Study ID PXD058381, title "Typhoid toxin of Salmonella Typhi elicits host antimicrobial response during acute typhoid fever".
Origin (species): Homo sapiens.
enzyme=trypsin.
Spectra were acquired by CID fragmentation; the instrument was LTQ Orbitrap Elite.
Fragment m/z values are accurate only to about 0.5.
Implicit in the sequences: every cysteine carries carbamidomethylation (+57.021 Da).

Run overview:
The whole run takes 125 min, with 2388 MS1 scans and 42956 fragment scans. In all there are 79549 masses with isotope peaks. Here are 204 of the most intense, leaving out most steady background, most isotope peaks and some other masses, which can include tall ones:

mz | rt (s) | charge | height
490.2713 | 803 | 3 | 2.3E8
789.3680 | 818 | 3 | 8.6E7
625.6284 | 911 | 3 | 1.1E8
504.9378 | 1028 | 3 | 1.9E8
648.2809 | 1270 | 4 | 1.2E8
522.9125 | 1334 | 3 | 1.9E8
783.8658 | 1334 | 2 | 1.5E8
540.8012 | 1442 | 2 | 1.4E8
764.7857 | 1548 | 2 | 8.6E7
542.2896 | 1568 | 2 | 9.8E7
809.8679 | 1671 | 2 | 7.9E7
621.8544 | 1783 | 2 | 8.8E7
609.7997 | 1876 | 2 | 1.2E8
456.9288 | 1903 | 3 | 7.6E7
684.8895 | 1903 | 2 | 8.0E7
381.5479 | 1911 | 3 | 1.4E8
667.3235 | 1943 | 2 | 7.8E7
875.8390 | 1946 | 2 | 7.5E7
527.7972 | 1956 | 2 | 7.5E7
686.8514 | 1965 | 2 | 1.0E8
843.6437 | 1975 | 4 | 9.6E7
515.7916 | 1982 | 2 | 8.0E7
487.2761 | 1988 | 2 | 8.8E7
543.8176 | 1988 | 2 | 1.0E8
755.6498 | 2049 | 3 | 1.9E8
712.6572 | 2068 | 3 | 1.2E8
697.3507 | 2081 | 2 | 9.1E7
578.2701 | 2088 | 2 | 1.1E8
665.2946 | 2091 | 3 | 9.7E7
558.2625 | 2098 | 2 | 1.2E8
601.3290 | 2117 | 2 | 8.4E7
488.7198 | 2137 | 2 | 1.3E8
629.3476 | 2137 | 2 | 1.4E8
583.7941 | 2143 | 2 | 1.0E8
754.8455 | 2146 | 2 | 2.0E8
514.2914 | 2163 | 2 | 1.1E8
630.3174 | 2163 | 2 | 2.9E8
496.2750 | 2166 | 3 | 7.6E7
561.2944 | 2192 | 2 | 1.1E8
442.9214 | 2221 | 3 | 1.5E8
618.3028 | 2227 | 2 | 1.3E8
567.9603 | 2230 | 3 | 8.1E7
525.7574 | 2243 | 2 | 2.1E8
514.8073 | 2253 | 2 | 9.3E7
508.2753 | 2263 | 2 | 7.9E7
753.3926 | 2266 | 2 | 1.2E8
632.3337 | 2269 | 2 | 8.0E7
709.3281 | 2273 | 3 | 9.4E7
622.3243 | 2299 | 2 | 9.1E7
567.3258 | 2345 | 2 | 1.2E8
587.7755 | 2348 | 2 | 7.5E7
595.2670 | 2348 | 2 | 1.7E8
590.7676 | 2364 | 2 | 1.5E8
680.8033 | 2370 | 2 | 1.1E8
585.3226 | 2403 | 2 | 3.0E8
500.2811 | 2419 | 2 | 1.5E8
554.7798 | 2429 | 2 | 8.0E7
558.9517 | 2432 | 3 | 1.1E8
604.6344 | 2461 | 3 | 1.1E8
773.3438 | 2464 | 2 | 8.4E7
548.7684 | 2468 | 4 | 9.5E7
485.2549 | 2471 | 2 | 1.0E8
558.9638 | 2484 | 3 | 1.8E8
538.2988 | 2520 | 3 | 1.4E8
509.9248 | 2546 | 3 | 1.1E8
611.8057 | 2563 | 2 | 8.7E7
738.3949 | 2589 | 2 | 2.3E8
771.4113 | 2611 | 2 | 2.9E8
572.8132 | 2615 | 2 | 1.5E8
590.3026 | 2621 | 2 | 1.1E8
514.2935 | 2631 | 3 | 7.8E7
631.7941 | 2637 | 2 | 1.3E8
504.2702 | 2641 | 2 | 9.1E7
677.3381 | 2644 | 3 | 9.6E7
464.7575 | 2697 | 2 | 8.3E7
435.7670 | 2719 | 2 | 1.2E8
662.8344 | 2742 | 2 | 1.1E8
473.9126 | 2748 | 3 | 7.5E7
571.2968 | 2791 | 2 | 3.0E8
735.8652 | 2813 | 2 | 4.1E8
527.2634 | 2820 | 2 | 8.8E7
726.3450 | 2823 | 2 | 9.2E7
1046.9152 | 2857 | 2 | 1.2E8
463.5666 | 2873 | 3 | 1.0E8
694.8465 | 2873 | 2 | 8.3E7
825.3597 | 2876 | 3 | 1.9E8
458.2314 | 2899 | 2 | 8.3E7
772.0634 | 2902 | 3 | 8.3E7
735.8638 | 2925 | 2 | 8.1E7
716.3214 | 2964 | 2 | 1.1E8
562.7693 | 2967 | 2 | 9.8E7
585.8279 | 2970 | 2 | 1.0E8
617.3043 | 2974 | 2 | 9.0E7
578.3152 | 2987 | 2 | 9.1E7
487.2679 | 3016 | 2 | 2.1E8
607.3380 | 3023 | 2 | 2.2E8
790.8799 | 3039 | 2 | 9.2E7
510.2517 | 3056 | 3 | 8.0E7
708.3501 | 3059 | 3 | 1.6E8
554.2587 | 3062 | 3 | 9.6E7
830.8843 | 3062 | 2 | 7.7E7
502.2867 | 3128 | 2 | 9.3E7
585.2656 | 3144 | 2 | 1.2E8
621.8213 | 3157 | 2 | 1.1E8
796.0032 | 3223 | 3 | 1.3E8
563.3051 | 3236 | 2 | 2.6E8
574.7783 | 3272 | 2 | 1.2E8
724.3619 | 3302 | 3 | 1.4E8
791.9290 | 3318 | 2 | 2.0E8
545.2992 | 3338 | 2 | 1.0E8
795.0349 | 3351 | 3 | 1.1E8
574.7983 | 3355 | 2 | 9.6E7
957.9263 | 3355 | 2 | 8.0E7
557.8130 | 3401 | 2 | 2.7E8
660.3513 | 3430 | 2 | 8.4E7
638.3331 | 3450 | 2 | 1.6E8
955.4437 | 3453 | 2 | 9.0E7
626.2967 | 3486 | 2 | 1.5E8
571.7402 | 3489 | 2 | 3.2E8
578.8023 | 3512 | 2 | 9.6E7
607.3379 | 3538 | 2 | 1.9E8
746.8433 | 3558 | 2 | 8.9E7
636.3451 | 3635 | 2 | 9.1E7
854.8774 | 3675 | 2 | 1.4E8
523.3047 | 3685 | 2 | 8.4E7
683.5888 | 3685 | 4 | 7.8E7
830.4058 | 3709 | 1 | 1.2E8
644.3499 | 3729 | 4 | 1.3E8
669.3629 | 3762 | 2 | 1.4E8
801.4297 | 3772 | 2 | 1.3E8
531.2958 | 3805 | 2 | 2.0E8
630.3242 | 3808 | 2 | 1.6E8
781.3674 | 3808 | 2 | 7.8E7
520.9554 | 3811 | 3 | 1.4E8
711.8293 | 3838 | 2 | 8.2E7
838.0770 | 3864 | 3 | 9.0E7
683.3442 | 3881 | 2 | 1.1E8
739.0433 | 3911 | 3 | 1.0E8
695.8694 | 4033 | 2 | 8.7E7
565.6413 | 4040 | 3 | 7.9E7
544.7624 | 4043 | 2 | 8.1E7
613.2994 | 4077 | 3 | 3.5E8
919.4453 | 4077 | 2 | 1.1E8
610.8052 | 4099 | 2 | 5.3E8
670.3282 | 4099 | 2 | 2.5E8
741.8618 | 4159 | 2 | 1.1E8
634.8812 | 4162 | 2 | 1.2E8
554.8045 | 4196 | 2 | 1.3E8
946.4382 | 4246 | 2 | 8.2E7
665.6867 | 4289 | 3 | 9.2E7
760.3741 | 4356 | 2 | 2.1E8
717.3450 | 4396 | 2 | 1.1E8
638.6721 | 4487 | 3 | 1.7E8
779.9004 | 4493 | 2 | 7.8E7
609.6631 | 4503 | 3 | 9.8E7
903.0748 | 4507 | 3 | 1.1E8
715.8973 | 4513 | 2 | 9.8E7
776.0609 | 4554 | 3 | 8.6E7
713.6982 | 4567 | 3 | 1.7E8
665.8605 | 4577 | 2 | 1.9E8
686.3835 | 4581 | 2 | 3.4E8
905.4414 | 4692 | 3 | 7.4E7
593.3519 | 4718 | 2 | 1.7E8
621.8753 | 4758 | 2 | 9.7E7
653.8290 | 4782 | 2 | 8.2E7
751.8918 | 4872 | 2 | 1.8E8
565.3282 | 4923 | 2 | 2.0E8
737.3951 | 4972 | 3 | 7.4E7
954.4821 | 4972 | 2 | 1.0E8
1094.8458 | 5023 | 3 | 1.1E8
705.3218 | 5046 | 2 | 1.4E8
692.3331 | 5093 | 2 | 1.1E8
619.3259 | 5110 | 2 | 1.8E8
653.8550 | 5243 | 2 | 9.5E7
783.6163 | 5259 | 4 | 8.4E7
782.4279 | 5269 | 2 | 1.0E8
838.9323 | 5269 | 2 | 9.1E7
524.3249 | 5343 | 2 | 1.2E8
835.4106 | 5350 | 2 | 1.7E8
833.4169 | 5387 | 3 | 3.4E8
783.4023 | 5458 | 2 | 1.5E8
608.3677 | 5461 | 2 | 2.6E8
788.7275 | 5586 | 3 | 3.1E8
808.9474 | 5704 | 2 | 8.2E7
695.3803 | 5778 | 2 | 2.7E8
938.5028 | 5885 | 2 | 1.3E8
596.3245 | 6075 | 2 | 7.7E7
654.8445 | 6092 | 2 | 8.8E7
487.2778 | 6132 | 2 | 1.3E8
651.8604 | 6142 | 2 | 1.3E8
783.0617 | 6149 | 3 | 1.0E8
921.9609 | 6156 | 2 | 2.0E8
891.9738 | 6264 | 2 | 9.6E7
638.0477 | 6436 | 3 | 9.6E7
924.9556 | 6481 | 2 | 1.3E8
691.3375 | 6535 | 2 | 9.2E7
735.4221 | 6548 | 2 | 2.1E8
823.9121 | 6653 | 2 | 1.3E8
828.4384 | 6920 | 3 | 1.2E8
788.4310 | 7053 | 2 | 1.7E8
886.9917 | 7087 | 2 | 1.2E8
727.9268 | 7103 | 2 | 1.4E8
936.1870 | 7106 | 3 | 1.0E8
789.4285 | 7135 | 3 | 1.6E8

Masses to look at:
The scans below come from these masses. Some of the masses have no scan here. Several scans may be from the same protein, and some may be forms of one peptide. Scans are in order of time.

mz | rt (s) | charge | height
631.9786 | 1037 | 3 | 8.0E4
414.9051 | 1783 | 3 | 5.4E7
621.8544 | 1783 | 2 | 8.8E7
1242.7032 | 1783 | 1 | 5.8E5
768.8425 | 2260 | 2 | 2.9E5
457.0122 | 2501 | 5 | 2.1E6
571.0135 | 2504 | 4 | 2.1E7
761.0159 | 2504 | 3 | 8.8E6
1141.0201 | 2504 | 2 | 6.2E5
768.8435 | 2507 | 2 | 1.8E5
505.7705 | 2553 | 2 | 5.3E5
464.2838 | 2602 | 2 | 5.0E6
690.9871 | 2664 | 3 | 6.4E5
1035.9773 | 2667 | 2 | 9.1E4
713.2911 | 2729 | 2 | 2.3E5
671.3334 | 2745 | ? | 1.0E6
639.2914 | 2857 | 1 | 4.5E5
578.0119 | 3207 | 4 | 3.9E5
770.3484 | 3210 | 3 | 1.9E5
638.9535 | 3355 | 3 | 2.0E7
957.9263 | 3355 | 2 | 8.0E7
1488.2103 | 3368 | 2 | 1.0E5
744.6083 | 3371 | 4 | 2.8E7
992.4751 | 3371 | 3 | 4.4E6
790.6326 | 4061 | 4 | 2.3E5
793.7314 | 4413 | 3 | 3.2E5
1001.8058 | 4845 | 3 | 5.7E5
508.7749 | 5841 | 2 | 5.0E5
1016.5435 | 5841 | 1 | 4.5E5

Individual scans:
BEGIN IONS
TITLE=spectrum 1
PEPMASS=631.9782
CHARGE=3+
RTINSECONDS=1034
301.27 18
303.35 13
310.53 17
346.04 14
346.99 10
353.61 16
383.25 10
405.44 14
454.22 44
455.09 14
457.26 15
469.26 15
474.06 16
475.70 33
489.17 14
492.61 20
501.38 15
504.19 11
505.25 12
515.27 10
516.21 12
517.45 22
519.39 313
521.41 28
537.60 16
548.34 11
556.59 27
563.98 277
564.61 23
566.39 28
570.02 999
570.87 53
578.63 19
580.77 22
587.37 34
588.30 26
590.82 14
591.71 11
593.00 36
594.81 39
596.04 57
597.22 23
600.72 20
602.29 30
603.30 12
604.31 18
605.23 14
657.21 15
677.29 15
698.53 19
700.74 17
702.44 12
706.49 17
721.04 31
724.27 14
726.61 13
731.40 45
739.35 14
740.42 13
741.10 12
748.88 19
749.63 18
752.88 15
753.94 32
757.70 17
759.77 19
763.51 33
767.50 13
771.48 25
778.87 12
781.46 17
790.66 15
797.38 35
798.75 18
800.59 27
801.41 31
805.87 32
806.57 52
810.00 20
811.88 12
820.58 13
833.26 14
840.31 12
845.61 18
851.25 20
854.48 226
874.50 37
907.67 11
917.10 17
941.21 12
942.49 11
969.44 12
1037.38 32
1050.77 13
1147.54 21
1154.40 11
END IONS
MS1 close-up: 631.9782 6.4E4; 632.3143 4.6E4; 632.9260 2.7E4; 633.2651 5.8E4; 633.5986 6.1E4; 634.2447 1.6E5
What each peak is: 454.22: y9(2+), 563.98: y16-H2O(3+), 566.39: b11(2+), 570.02: y16(3+), 594.81: b12(2+), 763.51: y7, 854.48: y16(2+), 874.50: b17(2+)
Rank 1: ADPNTCRGDSGGPLIVHK (fairly confident)
Protein: Complement factor B (CFB, P00751)

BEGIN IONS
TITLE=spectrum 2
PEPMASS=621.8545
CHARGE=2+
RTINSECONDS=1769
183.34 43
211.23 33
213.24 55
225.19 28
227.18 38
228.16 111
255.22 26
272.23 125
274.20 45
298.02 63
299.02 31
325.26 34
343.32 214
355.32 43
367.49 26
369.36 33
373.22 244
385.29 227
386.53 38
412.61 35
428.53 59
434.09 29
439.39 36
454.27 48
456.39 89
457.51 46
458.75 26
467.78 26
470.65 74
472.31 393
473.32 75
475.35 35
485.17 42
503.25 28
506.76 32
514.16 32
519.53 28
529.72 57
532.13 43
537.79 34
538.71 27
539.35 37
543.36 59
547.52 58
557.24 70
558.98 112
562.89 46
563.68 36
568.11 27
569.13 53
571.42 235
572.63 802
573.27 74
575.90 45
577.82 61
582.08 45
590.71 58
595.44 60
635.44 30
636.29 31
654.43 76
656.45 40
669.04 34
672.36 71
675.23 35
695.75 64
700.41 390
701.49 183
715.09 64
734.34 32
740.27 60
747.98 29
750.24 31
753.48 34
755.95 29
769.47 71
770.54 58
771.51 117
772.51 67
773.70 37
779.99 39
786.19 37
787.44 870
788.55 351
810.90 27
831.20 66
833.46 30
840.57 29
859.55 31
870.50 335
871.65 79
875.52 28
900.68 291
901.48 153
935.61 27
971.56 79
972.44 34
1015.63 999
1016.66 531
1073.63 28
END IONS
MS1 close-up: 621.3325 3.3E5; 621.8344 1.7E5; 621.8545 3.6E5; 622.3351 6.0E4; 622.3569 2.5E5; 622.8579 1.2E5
What each peak is: 211.23: b2-NH3, 228.16: b2, 255.22: y2-NH3, 272.23: y2, 325.26: b3-H2O, 343.32: b3, 373.22: y3, 385.29: y7-H2O(2+), 439.39: b4-NH3, 454.27: y4-H2O, 456.39: b4, 472.31: y4, 473.32: y4 isotope, 543.36: b5, 571.42: y5, 572.63: y10(2+), 654.43: b6-H2O, 672.36: b6, 700.41: y6, 701.49: y6 isotope, 753.48: b7-H2O, 769.47: y7-H2O, 771.51: b7, 772.51: b7 isotope, 787.44: y7, 788.55: y7 isotope, 870.50: b8, 871.65: b8 isotope, 900.68: y8, 901.48: y8 isotope, 971.56: b9, 972.44: b9 isotope, 1015.63: y9, 1016.66: y9 isotope
Rank 1: VKDISEVVTPR (confident)
Protein: Complement factor B (CFB, P00751)

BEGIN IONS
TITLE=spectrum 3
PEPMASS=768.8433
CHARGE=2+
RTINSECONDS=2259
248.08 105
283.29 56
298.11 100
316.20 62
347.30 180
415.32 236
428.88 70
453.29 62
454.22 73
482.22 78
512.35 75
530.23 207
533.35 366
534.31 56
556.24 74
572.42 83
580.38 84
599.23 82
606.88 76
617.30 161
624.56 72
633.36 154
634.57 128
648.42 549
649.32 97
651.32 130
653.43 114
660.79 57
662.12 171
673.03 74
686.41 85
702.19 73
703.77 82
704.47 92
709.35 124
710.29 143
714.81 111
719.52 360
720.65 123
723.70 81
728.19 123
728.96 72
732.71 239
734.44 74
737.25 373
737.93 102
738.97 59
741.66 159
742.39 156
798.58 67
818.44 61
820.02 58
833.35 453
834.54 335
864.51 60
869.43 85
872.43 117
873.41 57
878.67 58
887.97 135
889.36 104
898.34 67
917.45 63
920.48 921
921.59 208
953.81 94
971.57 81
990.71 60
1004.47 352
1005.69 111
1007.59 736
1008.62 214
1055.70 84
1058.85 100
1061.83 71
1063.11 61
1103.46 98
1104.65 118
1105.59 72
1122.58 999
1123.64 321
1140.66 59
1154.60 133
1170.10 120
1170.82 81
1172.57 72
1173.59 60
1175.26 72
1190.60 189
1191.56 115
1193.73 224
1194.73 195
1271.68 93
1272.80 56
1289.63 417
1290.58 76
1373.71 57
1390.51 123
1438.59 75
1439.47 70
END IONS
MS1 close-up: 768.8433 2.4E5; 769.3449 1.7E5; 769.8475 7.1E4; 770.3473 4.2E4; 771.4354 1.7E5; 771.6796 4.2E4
What each peak is: 316.20: a3, 347.30: y3, 415.32: b4, 512.35: b5-H2O, 530.23: b5, 533.35: y4, 534.31: y4 isotope, 599.23: b6-H2O, 617.30: b6, 648.42: y5, 649.32: y5 isotope, 662.12: y12(2+), 686.41: b7-H2O, 704.47: b7, 719.52: y6, 720.65: y6 isotope, 818.44: b8, 833.35: y7, 872.43: b9-NH3, 873.41: b9-NH3 isotope, 889.36: b9, 920.48: y8, 921.59: y8 isotope, 1004.47: b10, 1007.59: y9, 1008.62: y9 isotope, 1122.58: y10, 1123.64: y10 isotope, 1172.57: b11-H2O, 1190.60: b11, 1191.56: b11 isotope, 1193.73: y11, 1194.73: y11 isotope, 1271.68: b12-H2O, 1272.80: b12-H2O isotope, 1289.63: b12, 1290.58: b12 isotope, 1373.71: b13-NH3, 1390.51: b13
Rank 1: [+27.9949]-VSEADSSNADWVTK (leaning) or VS[+27.9949]EADSSNADWVTK (doubtful)
The doubt is over which residue is modified.
Protein: Complement factor B (CFB, P00751)

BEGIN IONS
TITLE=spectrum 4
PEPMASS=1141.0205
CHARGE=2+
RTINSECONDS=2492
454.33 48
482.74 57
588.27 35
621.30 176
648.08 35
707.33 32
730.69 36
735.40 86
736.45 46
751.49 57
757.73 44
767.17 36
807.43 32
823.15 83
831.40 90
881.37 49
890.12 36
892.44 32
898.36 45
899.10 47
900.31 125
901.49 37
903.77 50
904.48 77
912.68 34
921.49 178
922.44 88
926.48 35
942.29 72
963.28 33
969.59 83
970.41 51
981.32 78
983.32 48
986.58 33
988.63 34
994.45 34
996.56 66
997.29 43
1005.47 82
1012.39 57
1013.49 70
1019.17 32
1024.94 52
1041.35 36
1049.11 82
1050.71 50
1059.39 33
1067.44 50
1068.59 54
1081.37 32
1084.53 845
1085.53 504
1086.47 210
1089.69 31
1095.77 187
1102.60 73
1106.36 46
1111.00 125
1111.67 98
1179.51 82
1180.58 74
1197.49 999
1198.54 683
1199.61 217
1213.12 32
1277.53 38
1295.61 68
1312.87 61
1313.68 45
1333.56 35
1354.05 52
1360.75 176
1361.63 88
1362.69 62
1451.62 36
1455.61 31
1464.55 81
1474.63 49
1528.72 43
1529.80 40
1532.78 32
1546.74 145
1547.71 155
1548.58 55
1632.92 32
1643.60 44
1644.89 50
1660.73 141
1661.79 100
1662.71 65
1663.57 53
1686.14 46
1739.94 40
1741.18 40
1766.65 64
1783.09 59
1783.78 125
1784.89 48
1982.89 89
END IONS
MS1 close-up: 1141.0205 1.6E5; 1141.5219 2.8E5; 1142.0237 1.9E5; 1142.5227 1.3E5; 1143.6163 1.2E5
What each peak is: 454.33: a4, 621.30: y4, 707.33: a6, 735.40: b6, 736.45: b6 isotope, 807.43: y6, 900.31: y14(2+), 904.48: y7-NH3, 921.49: y7, 922.44: y7 isotope, 969.59: b8, 970.41: b8 isotope, 1005.47: b16(2+), 1049.11: y16(2+), 1067.44: b9-NH3, 1084.53: b9, 1085.53: b9 isotope, 1179.51: y9-H2O, 1197.49: y9, 1198.54: y9 isotope, 1295.61: y10-NH3, 1360.75: b11, 1361.63: b11 isotope, 1474.63: b12, 1528.72: y12-H2O, 1529.80: y12-H2O isotope, 1546.74: y12, 1547.71: y12 isotope, 1660.73: b14, 1661.79: b14 isotope
Rank 1: AIHCPRPHDFENGEYWPR (confident)
Protein: Complement factor B (CFB, P00751)

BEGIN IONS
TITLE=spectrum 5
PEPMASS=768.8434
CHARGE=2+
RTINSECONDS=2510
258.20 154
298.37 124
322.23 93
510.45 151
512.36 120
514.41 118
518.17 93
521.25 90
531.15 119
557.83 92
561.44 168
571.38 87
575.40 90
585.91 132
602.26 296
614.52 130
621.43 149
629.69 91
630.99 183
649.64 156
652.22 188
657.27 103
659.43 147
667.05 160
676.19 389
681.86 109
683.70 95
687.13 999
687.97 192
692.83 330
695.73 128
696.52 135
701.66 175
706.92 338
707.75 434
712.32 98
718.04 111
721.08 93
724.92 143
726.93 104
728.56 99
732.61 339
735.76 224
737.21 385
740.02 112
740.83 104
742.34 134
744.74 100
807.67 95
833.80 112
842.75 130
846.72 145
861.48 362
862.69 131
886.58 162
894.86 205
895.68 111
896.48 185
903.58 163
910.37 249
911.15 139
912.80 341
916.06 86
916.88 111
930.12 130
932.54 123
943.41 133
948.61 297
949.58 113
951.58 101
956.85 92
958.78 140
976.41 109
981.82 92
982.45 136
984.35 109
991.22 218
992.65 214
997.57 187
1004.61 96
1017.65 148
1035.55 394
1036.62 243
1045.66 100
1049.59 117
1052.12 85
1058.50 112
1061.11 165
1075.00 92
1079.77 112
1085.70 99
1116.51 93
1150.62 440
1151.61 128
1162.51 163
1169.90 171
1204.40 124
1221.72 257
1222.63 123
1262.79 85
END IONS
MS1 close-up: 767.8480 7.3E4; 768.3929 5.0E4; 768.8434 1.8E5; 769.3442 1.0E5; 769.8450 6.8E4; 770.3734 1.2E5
What each peak is: 298.37: b3-H2O, 561.44: y4, 571.38: b6-H2O, 861.48: y7, 948.61: y8, 949.58: y8 isotope, 976.41: b10, 1035.55: y9, 1036.62: y9 isotope, 1150.62: y10, 1151.61: y10 isotope, 1162.51: b11, 1221.72: y11, 1222.63: y11 isotope
Rank 1: VSEADSSNADWVT[+27.9949]K (leaning) or VSEADSSNADWVTK[+27.9949] (doubtful)
The doubt is over which residue is modified.
Protein: Complement factor B (CFB, P00751)

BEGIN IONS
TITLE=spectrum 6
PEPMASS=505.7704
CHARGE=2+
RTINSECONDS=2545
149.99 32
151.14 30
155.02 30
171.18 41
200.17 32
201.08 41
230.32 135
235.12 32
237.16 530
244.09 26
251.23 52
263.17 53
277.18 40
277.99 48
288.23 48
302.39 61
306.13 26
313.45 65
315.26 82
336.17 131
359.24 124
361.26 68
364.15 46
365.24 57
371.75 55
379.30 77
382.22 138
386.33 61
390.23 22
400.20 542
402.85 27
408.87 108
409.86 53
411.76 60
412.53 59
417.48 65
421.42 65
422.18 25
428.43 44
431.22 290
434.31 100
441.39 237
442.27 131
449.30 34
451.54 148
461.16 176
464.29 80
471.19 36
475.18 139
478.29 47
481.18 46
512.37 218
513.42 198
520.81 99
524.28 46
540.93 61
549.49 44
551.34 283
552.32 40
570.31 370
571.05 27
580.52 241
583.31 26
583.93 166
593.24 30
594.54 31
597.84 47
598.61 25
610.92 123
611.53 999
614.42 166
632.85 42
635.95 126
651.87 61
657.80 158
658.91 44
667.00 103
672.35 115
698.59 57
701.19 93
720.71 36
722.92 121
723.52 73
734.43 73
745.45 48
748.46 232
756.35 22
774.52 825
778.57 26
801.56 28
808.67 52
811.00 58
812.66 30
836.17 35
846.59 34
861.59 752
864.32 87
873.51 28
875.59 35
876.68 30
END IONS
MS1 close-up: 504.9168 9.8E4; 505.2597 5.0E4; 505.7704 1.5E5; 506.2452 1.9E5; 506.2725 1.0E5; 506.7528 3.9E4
What each peak is: 200.17: b2, 237.16: y2, 382.22: y3-H2O, 400.20: y3, 441.39: b4, 512.37: b5, 570.31: y5, 611.53: b6, 774.52: b7, 861.59: b8
Rank 1: KALQAVYSM (confident)
Protein: Complement factor B (CFB, P00751)

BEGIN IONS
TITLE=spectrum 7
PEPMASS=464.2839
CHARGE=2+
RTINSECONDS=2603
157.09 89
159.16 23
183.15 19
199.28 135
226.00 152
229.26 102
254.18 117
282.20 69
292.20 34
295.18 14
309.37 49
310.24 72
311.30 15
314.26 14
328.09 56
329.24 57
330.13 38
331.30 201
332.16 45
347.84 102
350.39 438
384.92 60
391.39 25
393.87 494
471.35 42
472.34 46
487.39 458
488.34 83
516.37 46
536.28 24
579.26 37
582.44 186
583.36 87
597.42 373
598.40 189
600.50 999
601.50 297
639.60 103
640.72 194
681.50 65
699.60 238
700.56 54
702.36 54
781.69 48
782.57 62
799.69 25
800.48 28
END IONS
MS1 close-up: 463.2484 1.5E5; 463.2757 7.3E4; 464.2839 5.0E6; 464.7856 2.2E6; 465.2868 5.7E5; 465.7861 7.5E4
What each peak is: 229.26: b2, 310.24: b3-H2O, 314.26: y3-NH3, 331.30: y3, 347.84: b6(2+), 350.39: y6(2+), 393.87: y7(2+), 487.39: y4, 488.34: y4 isotope, 582.44: y5-H2O, 583.36: y5-H2O isotope, 597.42: b5, 598.40: b5 isotope, 600.50: y5, 601.50: y5 isotope, 681.50: y6-H2O, 699.60: y6, 700.56: y6 isotope, 781.69: b7
Rank 1: [+27.9949]-ISVIRPSK (fairly confident)
Protein: Complement factor B (CFB, P00751)

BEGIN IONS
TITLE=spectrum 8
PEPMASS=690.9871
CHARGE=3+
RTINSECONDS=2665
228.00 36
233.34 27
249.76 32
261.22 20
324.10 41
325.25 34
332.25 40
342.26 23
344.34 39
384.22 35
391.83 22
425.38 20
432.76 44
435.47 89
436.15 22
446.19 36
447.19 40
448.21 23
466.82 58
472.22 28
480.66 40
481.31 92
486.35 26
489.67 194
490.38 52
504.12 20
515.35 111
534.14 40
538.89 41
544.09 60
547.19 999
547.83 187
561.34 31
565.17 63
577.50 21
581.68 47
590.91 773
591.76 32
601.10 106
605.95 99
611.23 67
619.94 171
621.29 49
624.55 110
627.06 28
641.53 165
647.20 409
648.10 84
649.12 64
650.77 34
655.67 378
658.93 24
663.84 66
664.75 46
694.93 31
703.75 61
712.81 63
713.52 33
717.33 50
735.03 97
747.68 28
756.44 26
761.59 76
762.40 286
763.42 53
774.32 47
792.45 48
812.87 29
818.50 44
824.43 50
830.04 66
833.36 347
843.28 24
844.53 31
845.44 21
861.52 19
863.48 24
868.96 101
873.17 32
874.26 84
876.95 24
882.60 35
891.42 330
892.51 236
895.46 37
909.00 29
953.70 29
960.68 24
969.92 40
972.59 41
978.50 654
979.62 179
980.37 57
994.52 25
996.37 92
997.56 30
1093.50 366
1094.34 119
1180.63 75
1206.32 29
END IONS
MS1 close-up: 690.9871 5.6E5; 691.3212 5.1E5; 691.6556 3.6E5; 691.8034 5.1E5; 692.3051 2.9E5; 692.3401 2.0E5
What each peak is: 436.15: y3, 489.67: b9(2+), 547.19: y9(2+), 590.91: y10(2+), 619.94: b11(2+), 647.20: y5, 648.10: y5 isotope, 655.67: b12(2+), 712.81: b13(2+), 717.33: b6-H2O, 762.40: y6, 763.42: y6 isotope, 774.32: b7-H2O, 792.45: b7, 833.36: y7, 868.96: b16(2+), 891.42: b8, 892.51: b8 isotope, 978.50: b9, 979.62: b9 isotope, 996.37: y8, 997.56: y8 isotope, 1093.50: y9, 1094.34: y9 isotope
Rank 1: RFLCTGGVSPYADPNTCR (confident)
Protein: Complement factor B (CFB, P00751)

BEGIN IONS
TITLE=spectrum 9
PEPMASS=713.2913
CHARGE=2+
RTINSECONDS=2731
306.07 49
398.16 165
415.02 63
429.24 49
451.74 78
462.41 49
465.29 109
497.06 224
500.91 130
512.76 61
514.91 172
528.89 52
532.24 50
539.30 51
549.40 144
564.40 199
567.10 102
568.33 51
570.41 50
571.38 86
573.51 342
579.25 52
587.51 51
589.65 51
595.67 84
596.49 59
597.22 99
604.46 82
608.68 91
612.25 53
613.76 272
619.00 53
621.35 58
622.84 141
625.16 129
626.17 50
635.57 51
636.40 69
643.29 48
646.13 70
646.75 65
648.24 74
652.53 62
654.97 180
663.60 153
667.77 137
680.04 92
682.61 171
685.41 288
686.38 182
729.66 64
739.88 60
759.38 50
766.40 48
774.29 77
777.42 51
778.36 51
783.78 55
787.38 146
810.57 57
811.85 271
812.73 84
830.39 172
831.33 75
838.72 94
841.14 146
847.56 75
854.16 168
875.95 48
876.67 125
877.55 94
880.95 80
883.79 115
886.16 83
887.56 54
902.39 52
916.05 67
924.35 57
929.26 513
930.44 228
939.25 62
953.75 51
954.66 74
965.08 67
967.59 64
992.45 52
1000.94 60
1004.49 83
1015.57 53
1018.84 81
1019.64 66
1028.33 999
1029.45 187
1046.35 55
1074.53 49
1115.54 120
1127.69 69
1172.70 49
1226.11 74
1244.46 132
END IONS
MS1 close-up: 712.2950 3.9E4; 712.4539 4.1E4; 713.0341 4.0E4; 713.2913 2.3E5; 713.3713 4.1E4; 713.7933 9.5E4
What each peak is: 306.07: b3-H2O, 398.16: y3, 465.29: b9(2+), 497.06: y4, 514.91: b10(2+), 571.38: b5, 622.84: b12(2+), 759.38: b7, 830.39: b8, 831.33: b8 isotope, 929.26: b9, 930.44: b9 isotope, 1028.33: b10, 1029.45: b10 isotope, 1115.54: b11, 1244.46: b12
Rank 1: GHESCMGAVVSEY (confident)
Protein: Complement factor B (CFB, P00751)

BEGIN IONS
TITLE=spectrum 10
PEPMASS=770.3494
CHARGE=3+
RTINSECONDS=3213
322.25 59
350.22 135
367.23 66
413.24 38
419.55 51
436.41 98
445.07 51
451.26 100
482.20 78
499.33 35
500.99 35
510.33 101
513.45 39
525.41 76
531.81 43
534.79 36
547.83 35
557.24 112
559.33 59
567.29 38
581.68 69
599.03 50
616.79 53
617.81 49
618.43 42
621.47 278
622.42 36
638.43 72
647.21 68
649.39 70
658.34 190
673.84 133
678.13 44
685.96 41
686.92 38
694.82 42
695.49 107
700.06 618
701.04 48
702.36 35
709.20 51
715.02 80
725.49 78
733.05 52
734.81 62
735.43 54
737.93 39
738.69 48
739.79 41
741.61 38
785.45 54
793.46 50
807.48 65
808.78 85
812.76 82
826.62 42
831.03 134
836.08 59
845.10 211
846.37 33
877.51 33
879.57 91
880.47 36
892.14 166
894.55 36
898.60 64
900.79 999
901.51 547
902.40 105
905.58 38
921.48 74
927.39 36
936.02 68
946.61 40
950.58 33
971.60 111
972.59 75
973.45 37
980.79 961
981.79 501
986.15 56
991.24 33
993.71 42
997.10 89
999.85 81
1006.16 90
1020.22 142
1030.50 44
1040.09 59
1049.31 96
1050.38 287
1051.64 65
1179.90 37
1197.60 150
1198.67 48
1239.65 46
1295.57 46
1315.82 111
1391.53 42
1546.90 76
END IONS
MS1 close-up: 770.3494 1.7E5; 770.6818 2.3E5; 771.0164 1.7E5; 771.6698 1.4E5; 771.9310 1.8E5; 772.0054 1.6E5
Compared with scan 4, the neutral mass is about 28.00 Da heavier. Recurring here: that scan's y4, y6, y7, y9, y14(2+) and y16(2+).
What each peak is: 322.25: a3, 350.22: b3, 510.33: b4, 557.24: b9(2+), 621.47: y4, 622.42: y4 isotope, 700.06: y16(3+), 725.49: y11(2+), 807.48: y6, 845.10: b14(2+), 900.79: y14(2+), 921.48: y7, 971.60: y15-H2O(2+), 980.79: y15(2+), 1049.31: y16(2+), 1050.38: y8, 1197.60: y9, 1198.67: y9 isotope
Rank 1: [+27.9949]-AIHCPRPHDFENGEYWPR (fairly confident)
Protein: Complement factor B (CFB, P00751)

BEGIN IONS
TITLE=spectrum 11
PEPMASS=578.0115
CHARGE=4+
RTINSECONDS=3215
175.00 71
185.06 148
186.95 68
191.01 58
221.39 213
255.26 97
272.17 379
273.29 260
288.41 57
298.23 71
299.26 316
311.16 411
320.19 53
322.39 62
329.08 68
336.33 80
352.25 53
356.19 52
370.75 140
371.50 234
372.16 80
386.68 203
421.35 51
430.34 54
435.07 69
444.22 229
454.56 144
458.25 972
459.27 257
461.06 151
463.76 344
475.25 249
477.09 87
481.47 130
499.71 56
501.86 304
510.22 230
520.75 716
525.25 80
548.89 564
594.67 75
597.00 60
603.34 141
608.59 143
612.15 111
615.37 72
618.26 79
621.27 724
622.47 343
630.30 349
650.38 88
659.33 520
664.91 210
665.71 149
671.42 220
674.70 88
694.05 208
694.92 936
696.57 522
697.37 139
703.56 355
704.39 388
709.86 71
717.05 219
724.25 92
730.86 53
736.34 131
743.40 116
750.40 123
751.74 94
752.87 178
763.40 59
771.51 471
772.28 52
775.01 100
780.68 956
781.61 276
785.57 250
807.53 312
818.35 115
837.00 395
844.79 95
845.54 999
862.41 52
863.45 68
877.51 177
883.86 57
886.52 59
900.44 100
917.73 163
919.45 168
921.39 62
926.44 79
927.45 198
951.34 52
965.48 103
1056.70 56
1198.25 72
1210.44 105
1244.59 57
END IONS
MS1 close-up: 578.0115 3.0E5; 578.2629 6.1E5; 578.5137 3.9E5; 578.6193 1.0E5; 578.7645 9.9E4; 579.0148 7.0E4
The same neutral mass as scan 10, in a different charge state and at about the same time. The peaks in common include scan 10's b4, b14(2+), y4, y6, y7 and y14(2+).
What each peak is: 175.00: y1, 185.06: a2, 272.17: y2, 311.16: y4(2+), 458.25: y3, 459.27: y3 isotope, 463.76: b11(3+), 501.86: b12(3+), 510.22: b4, 520.75: b13(3+), 603.34: y4-H2O, 621.27: y4, 622.47: y4 isotope, 630.30: b10(2+), 694.92: b11(2+), 750.40: y5, 751.74: b12(2+), 763.40: b6, 771.51: b13-H2O(2+), 780.68: b13(2+), 807.53: y6, 844.79: b14(2+), 900.44: y14(2+), 921.39: y7, 926.44: b15(2+)
Rank 1: [+27.9949]-AIHCPRPHDFENGEYWPR (leaning)
Protein: Complement factor B (CFB, P00751), if the peptide is right

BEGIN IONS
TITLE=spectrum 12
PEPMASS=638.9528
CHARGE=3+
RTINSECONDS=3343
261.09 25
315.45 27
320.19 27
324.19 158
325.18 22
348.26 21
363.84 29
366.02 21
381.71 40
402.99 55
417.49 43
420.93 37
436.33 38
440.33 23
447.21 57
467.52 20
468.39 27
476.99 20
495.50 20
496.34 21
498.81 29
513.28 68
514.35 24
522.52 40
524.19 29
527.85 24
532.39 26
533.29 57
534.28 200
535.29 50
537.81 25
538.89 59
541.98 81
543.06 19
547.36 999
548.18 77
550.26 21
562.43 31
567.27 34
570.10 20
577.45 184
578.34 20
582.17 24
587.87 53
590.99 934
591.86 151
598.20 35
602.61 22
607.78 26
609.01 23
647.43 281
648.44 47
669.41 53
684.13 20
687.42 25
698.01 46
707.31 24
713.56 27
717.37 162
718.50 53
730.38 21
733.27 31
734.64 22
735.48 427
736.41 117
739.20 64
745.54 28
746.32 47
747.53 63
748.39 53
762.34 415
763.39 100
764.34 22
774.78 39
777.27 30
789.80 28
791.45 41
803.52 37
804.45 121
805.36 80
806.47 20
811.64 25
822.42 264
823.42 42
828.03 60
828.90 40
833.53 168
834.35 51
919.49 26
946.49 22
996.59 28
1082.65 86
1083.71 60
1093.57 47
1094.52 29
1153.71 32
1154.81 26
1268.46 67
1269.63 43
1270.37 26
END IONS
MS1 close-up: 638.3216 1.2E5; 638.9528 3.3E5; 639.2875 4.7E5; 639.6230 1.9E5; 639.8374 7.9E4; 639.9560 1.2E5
Relative to scan 8, the neutral mass is about 156.10 Da lighter. Recurring here: that scan's y3, y5, y6, y7, y8, y9, y9(2+) and y10(2+). Moved by the same mass, divided by the ion's charge: scan 8's b8 to 735.48 (b7 here), b9 to 822.42 (b8 here), b11(2+) to 541.98 (b10(2+) here), b12(2+) to 577.45 (b11(2+) here).
What each peak is: 324.19: y5(2+), 436.33: y3, 541.98: b10(2+), 547.36: y9(2+), 550.26: y4, 577.45: b11(2+), 590.99: y10(2+), 647.43: y5, 648.44: y5 isotope, 717.37: b7-H2O, 718.50: b7-H2O isotope, 735.48: b7, 736.41: b7 isotope, 762.34: y6, 763.39: y6 isotope, 804.45: b8-H2O, 805.36: b8-H2O isotope, 822.42: b8, 823.42: b8 isotope, 833.53: y7, 834.35: y7 isotope, 919.49: b9, 996.59: y8, 1082.65: b10, 1083.71: b10 isotope, 1093.57: y9, 1094.52: y9 isotope, 1153.71: b11, 1154.81: b11 isotope
Rank 1: FLCTGGVSPYADPNTCR (confident)
Protein: Complement factor B (CFB, P00751)

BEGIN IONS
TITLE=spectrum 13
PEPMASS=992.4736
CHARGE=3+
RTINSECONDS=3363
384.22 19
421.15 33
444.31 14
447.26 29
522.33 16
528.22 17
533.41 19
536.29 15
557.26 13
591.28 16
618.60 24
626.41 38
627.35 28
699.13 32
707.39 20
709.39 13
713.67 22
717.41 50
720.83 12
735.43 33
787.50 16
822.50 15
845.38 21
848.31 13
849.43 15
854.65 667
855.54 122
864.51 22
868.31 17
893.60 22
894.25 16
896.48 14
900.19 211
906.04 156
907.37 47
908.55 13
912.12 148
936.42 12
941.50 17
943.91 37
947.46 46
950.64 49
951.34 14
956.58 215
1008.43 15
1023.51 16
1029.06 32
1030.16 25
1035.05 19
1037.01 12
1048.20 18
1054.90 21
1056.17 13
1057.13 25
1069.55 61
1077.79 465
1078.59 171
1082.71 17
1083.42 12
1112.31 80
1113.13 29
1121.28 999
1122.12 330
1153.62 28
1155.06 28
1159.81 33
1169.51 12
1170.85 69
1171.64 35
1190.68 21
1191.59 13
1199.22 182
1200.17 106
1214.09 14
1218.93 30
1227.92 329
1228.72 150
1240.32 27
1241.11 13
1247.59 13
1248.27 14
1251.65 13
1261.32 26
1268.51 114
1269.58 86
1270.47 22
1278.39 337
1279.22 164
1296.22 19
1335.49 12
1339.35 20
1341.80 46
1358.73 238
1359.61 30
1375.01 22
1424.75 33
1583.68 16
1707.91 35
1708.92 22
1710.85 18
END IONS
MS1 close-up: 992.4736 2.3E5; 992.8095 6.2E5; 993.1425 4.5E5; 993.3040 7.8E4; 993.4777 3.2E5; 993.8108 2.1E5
Against scan 12, this peptide measures about 1060.56 Da heavier. Shared peaks include that scan's b7 and b11. Shifted by that mass, divided by the ion's charge: that scan's y5 to 1707.91 (y16 here), y5(2+) to 854.65 (y16(2+) here), y9(2+) to 1077.79 (y20(2+) here), y10(2+) to 1121.28 (y21(2+) here).
What each peak is: 421.15: b3, 717.41: b7-H2O, 735.43: b7, 845.38: y16-H2O(2+), 854.65: y16(2+), 900.19: y26-H2O(3+) or y26-NH3(3+), 906.04: y26(3+), 907.37: y9, 908.55: y9 isotope, 912.12: y17(2+), 947.46: y18(2+), 1029.06: y19(2+), 1077.79: y20(2+), 1121.28: y21(2+), 1153.62: b11, 1170.85: y22(2+), 1199.22: y23(2+), 1227.92: y24(2+), 1268.51: b12, 1269.58: b12 isotope, 1278.39: y25(2+), 1707.91: y16, 1708.92: y16 isotope
Rank 1: FLCTGGVSPYADPNTCRGDSGGPLIVHK (confident)
Protein: Complement factor B (CFB, P00751)

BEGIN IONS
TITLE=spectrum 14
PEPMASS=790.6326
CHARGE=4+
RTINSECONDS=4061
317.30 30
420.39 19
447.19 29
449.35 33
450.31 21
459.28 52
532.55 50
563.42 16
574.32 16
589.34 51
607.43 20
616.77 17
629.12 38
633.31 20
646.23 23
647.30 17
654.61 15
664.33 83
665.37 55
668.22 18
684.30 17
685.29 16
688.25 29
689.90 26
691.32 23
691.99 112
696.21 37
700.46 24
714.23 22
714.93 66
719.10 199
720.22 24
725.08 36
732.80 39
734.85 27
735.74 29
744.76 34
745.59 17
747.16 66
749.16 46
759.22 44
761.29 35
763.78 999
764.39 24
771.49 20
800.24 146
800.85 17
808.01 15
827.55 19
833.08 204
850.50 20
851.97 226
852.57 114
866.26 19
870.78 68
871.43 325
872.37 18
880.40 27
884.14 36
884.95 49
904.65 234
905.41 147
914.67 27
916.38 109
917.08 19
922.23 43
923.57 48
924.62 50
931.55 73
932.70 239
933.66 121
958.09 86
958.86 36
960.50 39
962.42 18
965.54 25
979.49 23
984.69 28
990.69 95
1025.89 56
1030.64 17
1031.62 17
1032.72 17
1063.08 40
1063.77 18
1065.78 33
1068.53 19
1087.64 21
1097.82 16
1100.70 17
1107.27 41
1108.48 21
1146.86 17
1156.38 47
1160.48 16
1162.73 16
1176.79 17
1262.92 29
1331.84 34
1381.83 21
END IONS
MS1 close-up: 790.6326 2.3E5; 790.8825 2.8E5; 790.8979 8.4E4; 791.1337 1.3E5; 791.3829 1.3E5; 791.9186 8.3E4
What each peak is: 449.35: b3, 646.23: b6-H2O, 664.33: b6, 833.08: y23(3+), 850.50: b8, 851.97: y24(3+), 884.14: y16(2+), 884.95: b16(2+), 904.65: y26(3+), 932.70: y17(2+), 958.09: y27(3+), 1107.27: y20(2+)
Rank 1: [+27.9949]-FLCTGGVSPYADPNTCRGDSGGPLIVHKR (leaning)
Protein: Complement factor B (CFB, P00751), if the peptide is right

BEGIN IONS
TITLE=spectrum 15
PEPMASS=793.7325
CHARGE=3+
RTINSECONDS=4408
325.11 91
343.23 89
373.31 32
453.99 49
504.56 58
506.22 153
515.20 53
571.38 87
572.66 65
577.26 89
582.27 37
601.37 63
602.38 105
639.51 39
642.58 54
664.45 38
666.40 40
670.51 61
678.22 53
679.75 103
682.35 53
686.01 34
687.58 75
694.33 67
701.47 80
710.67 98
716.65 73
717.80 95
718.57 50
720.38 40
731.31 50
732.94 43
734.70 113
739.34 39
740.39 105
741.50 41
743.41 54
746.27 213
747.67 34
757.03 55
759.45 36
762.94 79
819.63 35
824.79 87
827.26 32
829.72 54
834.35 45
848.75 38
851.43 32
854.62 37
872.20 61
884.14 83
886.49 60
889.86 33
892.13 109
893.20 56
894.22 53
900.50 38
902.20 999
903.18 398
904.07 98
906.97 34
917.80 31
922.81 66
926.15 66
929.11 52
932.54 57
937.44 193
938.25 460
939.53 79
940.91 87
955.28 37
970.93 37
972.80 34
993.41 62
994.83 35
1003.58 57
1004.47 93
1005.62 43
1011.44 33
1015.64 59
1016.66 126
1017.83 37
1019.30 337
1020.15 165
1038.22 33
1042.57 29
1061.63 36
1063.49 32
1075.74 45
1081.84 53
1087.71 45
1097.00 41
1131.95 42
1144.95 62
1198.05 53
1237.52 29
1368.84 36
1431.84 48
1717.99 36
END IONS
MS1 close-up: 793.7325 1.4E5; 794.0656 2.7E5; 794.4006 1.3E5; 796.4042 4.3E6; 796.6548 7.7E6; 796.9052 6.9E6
Relative to scan 2, this peptide measures about 1136.48 Da heavier. Recurring here: that scan's y3, y5, y8 and y9.
What each peak is: 325.11: b3-H2O, 343.23: b3, 373.31: y3, 506.22: b4, 571.38: y5, 577.26: b5, 679.75: y18(3+), 686.01: y12(2+), 731.31: b7, 734.70: y13-H2O(2+), 740.39: b13(2+), 743.41: y13(2+), 746.27: y20(3+), 824.79: y14(2+), 900.50: y8, 902.20: y16(2+), 937.44: y17(2+), 1004.47: b18(2+), 1015.64: y9, 1019.30: y18(2+)
Rank 1: [+27.9949]-DAQYAPGYDKVKDISEVVTPR (fairly confident)
Protein: Complement factor B (CFB, P00751)

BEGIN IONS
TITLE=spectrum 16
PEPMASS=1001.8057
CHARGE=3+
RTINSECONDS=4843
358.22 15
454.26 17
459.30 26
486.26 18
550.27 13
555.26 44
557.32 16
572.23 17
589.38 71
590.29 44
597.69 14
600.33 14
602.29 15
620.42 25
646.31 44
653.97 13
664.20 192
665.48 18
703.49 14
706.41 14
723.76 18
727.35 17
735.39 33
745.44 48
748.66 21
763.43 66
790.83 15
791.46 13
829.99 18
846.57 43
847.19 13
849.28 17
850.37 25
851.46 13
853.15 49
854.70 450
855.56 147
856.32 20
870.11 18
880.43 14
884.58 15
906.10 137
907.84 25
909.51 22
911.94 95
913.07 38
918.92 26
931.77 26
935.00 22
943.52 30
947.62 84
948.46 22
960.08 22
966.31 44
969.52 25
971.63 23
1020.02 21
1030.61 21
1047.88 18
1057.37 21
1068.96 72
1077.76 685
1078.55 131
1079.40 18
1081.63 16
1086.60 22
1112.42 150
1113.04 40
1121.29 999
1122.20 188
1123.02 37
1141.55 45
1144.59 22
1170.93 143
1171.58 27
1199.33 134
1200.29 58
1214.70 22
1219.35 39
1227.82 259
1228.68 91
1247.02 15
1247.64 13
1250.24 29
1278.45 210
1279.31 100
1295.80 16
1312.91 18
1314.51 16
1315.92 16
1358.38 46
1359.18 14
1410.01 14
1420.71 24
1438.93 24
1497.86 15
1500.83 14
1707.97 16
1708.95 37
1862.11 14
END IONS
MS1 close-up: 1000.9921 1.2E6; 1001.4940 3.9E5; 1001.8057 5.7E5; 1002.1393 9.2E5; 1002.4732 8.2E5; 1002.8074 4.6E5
Relative to scan 13, the neutral mass is about 28.00 Da heavier. The peaks in common include that scan's y16(2+), y17(2+), y20(2+), y22(2+), y23(2+), y24(2+) and y26(3+).
What each peak is: 589.38: b5-H2O, 646.31: b6-H2O, 664.20: b6, 735.39: a7, 850.37: b8, 851.46: b8 isotope, 854.70: y16(2+), 906.10: y26(3+), 911.94: y17(2+), 947.62: y18(2+) or b9, 1020.02: y19-H2O(2+), 1077.76: y20(2+), 1121.29: y21(2+) or b21(2+), 1170.93: y22(2+), 1199.33: y23(2+), 1227.82: y24(2+), 1278.45: y25(2+) or b12-H2O, 1358.38: y26(2+)
Rank 1: [+27.9949]-FLCTGGVSPYADPNTCRGDSGGPLIVHK (fairly confident)
Protein: Complement factor B (CFB, P00751)

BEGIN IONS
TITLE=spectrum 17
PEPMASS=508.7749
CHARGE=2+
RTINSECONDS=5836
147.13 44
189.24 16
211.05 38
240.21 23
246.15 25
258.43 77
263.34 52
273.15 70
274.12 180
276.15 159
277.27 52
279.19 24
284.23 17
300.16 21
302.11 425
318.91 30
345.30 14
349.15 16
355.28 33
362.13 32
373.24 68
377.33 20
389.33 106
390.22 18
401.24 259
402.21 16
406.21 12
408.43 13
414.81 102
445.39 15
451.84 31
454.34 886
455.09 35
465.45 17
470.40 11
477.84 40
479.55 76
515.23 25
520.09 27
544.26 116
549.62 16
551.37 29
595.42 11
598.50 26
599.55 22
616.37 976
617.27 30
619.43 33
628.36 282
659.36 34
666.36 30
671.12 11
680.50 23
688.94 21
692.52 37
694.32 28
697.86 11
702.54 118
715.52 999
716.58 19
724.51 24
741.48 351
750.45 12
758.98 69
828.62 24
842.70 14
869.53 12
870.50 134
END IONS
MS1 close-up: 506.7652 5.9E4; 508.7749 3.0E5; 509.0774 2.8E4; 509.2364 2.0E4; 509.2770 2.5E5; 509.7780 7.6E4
What each peak is: 147.13: y1, 274.12: a2, 276.15: y2, 302.11: b2, 373.24: a3, 389.33: y3, 390.22: y3 isotope, 401.24: b3, 402.21: b3 isotope, 414.81: y7(2+), 515.23: b4, 598.50: y5-H2O, 616.37: y5, 617.27: y5 isotope, 628.36: b5, 715.52: y6, 716.58: y6 isotope, 724.51: b6-NH3, 741.48: b6, 828.62: y7, 870.50: b7
Rank 1: [+27.9949]-CLVNLIEK (fairly confident)
Protein: Complement factor B (CFB, P00751)

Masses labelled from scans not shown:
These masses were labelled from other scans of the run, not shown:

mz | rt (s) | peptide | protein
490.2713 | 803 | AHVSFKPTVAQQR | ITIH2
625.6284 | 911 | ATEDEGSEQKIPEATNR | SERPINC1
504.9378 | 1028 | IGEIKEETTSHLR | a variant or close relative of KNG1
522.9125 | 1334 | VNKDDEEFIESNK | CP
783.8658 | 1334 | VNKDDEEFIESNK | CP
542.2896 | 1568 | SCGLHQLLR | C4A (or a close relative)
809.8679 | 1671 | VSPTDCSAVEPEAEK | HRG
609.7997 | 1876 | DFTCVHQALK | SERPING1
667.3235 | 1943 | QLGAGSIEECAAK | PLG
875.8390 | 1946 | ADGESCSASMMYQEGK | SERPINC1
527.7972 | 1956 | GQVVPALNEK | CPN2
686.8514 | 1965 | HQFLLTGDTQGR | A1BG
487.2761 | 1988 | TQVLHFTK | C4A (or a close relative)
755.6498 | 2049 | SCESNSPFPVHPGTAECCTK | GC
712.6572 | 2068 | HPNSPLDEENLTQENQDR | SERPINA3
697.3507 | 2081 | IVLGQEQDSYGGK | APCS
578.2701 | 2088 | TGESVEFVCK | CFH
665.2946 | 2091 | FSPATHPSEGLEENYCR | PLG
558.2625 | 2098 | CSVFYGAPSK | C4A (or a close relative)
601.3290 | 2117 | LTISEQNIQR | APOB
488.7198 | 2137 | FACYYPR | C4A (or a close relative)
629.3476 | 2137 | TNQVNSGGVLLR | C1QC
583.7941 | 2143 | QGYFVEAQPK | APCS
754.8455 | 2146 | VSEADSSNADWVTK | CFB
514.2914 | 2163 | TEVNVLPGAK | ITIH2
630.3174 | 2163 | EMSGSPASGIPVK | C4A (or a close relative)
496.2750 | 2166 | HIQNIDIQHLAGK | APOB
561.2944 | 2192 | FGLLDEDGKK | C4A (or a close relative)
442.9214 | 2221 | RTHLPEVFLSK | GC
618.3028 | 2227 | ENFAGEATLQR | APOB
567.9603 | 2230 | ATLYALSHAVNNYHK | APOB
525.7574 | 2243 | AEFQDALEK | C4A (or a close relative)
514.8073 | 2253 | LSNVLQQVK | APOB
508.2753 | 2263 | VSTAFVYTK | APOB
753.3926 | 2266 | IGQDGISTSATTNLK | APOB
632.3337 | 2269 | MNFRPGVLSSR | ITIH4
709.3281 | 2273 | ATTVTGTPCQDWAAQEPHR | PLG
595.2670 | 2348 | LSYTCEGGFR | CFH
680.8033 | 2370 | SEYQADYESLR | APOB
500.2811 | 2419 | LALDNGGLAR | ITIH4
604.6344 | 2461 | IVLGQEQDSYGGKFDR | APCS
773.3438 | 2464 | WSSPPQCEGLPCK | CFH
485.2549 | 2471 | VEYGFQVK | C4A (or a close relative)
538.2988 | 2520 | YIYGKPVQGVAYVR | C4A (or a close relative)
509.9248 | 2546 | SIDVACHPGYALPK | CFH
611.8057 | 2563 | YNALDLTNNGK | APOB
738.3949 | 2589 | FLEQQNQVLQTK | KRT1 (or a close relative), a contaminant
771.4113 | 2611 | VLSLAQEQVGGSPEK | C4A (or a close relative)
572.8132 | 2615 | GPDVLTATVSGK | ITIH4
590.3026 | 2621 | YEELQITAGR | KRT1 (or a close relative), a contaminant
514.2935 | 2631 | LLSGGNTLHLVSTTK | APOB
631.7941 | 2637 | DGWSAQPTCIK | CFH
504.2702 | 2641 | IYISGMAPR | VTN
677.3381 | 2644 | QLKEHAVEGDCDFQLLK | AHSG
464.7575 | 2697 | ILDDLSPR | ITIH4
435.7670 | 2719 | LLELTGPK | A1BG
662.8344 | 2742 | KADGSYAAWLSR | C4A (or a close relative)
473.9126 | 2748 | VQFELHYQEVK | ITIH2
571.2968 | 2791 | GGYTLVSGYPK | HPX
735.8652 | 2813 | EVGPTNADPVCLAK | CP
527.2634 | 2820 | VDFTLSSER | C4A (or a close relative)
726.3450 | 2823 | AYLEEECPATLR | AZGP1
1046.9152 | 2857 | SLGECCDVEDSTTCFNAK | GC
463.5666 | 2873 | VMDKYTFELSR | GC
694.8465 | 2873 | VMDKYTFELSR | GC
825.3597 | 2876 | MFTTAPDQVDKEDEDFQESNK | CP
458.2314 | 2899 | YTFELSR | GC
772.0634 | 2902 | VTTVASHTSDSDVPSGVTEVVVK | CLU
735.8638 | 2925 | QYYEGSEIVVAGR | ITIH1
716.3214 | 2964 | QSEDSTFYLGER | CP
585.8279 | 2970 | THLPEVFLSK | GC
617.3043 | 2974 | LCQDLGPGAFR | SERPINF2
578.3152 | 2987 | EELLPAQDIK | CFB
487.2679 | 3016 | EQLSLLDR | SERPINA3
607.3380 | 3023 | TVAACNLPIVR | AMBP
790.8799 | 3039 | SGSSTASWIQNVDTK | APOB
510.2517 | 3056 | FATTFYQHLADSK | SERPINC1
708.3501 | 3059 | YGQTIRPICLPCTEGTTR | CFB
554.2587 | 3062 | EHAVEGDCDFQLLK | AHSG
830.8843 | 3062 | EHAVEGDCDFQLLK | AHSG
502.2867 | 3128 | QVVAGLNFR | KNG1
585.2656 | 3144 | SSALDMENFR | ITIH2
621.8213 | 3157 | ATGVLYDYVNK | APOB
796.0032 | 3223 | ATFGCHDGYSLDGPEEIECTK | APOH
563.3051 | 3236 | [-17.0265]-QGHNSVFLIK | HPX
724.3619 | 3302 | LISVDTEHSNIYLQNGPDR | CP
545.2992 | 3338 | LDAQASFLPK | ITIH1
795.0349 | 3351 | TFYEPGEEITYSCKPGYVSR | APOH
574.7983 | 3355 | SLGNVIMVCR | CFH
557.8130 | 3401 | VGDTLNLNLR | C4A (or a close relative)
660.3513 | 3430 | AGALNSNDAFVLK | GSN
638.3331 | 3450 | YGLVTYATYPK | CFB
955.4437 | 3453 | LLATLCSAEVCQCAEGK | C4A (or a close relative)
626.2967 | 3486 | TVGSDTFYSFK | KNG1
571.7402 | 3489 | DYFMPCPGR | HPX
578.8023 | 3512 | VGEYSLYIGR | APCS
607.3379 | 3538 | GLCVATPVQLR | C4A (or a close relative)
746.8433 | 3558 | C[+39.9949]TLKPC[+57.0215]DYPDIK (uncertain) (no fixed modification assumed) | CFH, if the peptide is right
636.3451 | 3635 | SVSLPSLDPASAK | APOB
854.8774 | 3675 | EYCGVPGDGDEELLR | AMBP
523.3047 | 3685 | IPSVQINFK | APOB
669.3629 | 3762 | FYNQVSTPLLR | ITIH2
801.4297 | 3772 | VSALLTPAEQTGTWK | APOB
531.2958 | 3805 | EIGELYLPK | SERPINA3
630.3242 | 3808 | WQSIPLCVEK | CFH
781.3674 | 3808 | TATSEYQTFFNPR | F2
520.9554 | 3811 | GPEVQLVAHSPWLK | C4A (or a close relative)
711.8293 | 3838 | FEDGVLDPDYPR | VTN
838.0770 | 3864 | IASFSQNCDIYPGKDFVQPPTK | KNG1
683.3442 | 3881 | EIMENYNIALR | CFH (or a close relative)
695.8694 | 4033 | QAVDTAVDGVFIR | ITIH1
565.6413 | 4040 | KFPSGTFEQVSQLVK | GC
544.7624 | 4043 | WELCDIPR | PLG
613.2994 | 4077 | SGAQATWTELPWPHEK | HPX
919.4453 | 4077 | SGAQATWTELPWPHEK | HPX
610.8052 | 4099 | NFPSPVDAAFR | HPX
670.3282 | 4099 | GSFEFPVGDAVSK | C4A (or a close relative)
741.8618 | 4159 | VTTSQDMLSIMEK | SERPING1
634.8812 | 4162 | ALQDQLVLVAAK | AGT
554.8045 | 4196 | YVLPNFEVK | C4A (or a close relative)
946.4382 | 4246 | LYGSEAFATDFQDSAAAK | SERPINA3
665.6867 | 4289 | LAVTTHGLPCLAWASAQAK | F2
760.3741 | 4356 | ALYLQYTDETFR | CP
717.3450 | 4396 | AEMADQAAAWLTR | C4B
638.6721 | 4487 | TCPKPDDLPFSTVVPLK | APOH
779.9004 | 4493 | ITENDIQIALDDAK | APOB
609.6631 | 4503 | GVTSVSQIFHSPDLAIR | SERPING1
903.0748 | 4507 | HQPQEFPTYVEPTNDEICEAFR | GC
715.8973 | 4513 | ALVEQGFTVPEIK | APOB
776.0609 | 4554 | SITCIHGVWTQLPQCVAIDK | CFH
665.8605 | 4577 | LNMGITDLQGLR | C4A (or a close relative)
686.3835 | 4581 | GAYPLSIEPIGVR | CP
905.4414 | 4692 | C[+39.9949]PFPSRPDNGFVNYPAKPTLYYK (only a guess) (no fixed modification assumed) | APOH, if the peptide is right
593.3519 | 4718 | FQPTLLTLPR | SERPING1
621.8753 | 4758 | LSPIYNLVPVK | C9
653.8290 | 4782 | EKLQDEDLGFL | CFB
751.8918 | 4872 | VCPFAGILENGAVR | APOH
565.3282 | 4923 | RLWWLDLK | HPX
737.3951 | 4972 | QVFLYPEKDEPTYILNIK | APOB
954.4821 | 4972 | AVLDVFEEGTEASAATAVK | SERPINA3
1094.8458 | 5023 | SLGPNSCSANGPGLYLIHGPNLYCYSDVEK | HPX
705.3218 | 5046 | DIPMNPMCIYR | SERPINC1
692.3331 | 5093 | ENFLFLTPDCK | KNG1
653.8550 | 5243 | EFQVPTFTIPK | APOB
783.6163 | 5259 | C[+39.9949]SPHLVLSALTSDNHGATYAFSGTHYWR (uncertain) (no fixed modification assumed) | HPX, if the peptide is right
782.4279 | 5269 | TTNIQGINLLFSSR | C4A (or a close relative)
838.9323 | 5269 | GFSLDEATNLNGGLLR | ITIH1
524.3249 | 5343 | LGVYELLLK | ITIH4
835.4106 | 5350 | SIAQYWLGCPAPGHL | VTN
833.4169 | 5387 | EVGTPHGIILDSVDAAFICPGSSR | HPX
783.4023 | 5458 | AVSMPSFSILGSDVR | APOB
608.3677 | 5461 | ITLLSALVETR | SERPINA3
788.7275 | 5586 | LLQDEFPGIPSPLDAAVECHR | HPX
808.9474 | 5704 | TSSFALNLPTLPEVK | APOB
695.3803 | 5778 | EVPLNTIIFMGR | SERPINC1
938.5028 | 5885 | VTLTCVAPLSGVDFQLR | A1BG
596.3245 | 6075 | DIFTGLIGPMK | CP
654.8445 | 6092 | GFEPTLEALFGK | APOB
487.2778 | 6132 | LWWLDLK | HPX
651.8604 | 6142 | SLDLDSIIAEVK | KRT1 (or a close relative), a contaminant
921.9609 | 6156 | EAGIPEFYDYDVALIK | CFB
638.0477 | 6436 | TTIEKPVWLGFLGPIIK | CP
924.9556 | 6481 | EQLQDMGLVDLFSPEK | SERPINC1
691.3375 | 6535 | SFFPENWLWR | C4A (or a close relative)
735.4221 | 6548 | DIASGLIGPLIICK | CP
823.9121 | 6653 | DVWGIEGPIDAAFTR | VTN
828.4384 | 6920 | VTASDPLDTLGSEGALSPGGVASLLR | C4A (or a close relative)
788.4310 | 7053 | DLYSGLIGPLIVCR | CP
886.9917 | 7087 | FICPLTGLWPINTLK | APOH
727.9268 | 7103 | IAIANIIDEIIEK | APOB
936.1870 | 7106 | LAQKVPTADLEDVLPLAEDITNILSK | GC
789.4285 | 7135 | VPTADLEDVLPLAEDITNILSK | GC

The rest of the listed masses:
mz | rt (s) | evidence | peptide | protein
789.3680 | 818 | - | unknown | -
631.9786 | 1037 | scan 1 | ADPNTCRGDSGGPLIVHK | CFB
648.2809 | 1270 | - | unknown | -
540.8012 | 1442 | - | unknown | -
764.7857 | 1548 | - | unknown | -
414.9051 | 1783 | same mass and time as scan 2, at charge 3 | VKDISEVVTPR | CFB
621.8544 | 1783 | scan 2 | VKDISEVVTPR | CFB
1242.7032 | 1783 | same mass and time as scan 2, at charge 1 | VKDISEVVTPR | CFB
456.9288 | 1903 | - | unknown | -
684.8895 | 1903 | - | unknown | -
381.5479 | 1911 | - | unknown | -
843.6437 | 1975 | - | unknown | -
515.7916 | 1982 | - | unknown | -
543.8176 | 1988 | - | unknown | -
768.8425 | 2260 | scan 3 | [+27.9949]-VSEADSSNADWVTK (site uncertain) | CFB
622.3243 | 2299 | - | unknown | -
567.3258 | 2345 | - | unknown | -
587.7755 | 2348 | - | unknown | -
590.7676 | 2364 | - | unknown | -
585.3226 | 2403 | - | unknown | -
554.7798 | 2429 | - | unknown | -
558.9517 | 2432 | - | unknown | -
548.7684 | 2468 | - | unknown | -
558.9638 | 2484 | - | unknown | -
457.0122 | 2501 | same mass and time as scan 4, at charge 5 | AIHCPRPHDFENGEYWPR | CFB
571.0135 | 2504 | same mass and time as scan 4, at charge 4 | AIHCPRPHDFENGEYWPR | CFB
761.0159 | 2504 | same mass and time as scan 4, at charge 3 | AIHCPRPHDFENGEYWPR | CFB
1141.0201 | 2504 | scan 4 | AIHCPRPHDFENGEYWPR | CFB
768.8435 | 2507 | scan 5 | VSEADSSNADWVT[+27.9949]K (site uncertain) | CFB
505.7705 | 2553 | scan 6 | KALQAVYSM | CFB
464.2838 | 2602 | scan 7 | [+27.9949]-ISVIRPSK | CFB
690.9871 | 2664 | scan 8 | RFLCTGGVSPYADPNTCR | CFB
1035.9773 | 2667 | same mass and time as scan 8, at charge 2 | RFLCTGGVSPYADPNTCR | CFB
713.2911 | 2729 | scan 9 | GHESCMGAVVSEY | CFB
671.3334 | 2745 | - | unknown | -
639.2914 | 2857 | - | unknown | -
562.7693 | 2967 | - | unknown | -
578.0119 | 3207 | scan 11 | [+27.9949]-AIHCPRPHDFENGEYWPR (uncertain) | CFB, if the peptide is right
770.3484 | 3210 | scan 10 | [+27.9949]-AIHCPRPHDFENGEYWPR | CFB
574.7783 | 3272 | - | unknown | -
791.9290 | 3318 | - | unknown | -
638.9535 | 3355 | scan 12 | FLCTGGVSPYADPNTCR | CFB
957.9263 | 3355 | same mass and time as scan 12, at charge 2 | FLCTGGVSPYADPNTCR | CFB
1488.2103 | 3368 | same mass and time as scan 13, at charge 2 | FLCTGGVSPYADPNTCRGDSGGPLIVHK | CFB
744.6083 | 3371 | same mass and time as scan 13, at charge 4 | FLCTGGVSPYADPNTCRGDSGGPLIVHK | CFB
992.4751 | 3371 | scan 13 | FLCTGGVSPYADPNTCRGDSGGPLIVHK | CFB
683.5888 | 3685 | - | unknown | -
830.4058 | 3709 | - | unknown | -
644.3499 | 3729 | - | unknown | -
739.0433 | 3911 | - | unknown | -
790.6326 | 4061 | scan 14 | [+27.9949]-FLCTGGVSPYADPNTCRGDSGGPLIVHKR (uncertain) | CFB, if the peptide is right
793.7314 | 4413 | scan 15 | [+27.9949]-DAQYAPGYDKVKDISEVVTPR | CFB
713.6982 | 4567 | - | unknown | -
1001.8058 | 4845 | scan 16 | [+27.9949]-FLCTGGVSPYADPNTCRGDSGGPLIVHK | CFB
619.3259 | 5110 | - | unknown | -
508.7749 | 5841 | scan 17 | [+27.9949]-CLVNLIEK | CFB
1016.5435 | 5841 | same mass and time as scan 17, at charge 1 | [+27.9949]-CLVNLIEK | CFB
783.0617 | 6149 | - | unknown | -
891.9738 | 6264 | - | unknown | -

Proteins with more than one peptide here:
- Scans 1, 2, 3, 4, 5, 6, 7, 8, 9, 10, 12, 13, 15, 16 and 17: 12 peptides of Complement factor B (CFB, P00751). These scans cover residues 100-117, 292-299, 324-337, 357-365, 499-519 and 659-707 of its 764 residues. Scans 11 and 14 may belong here too.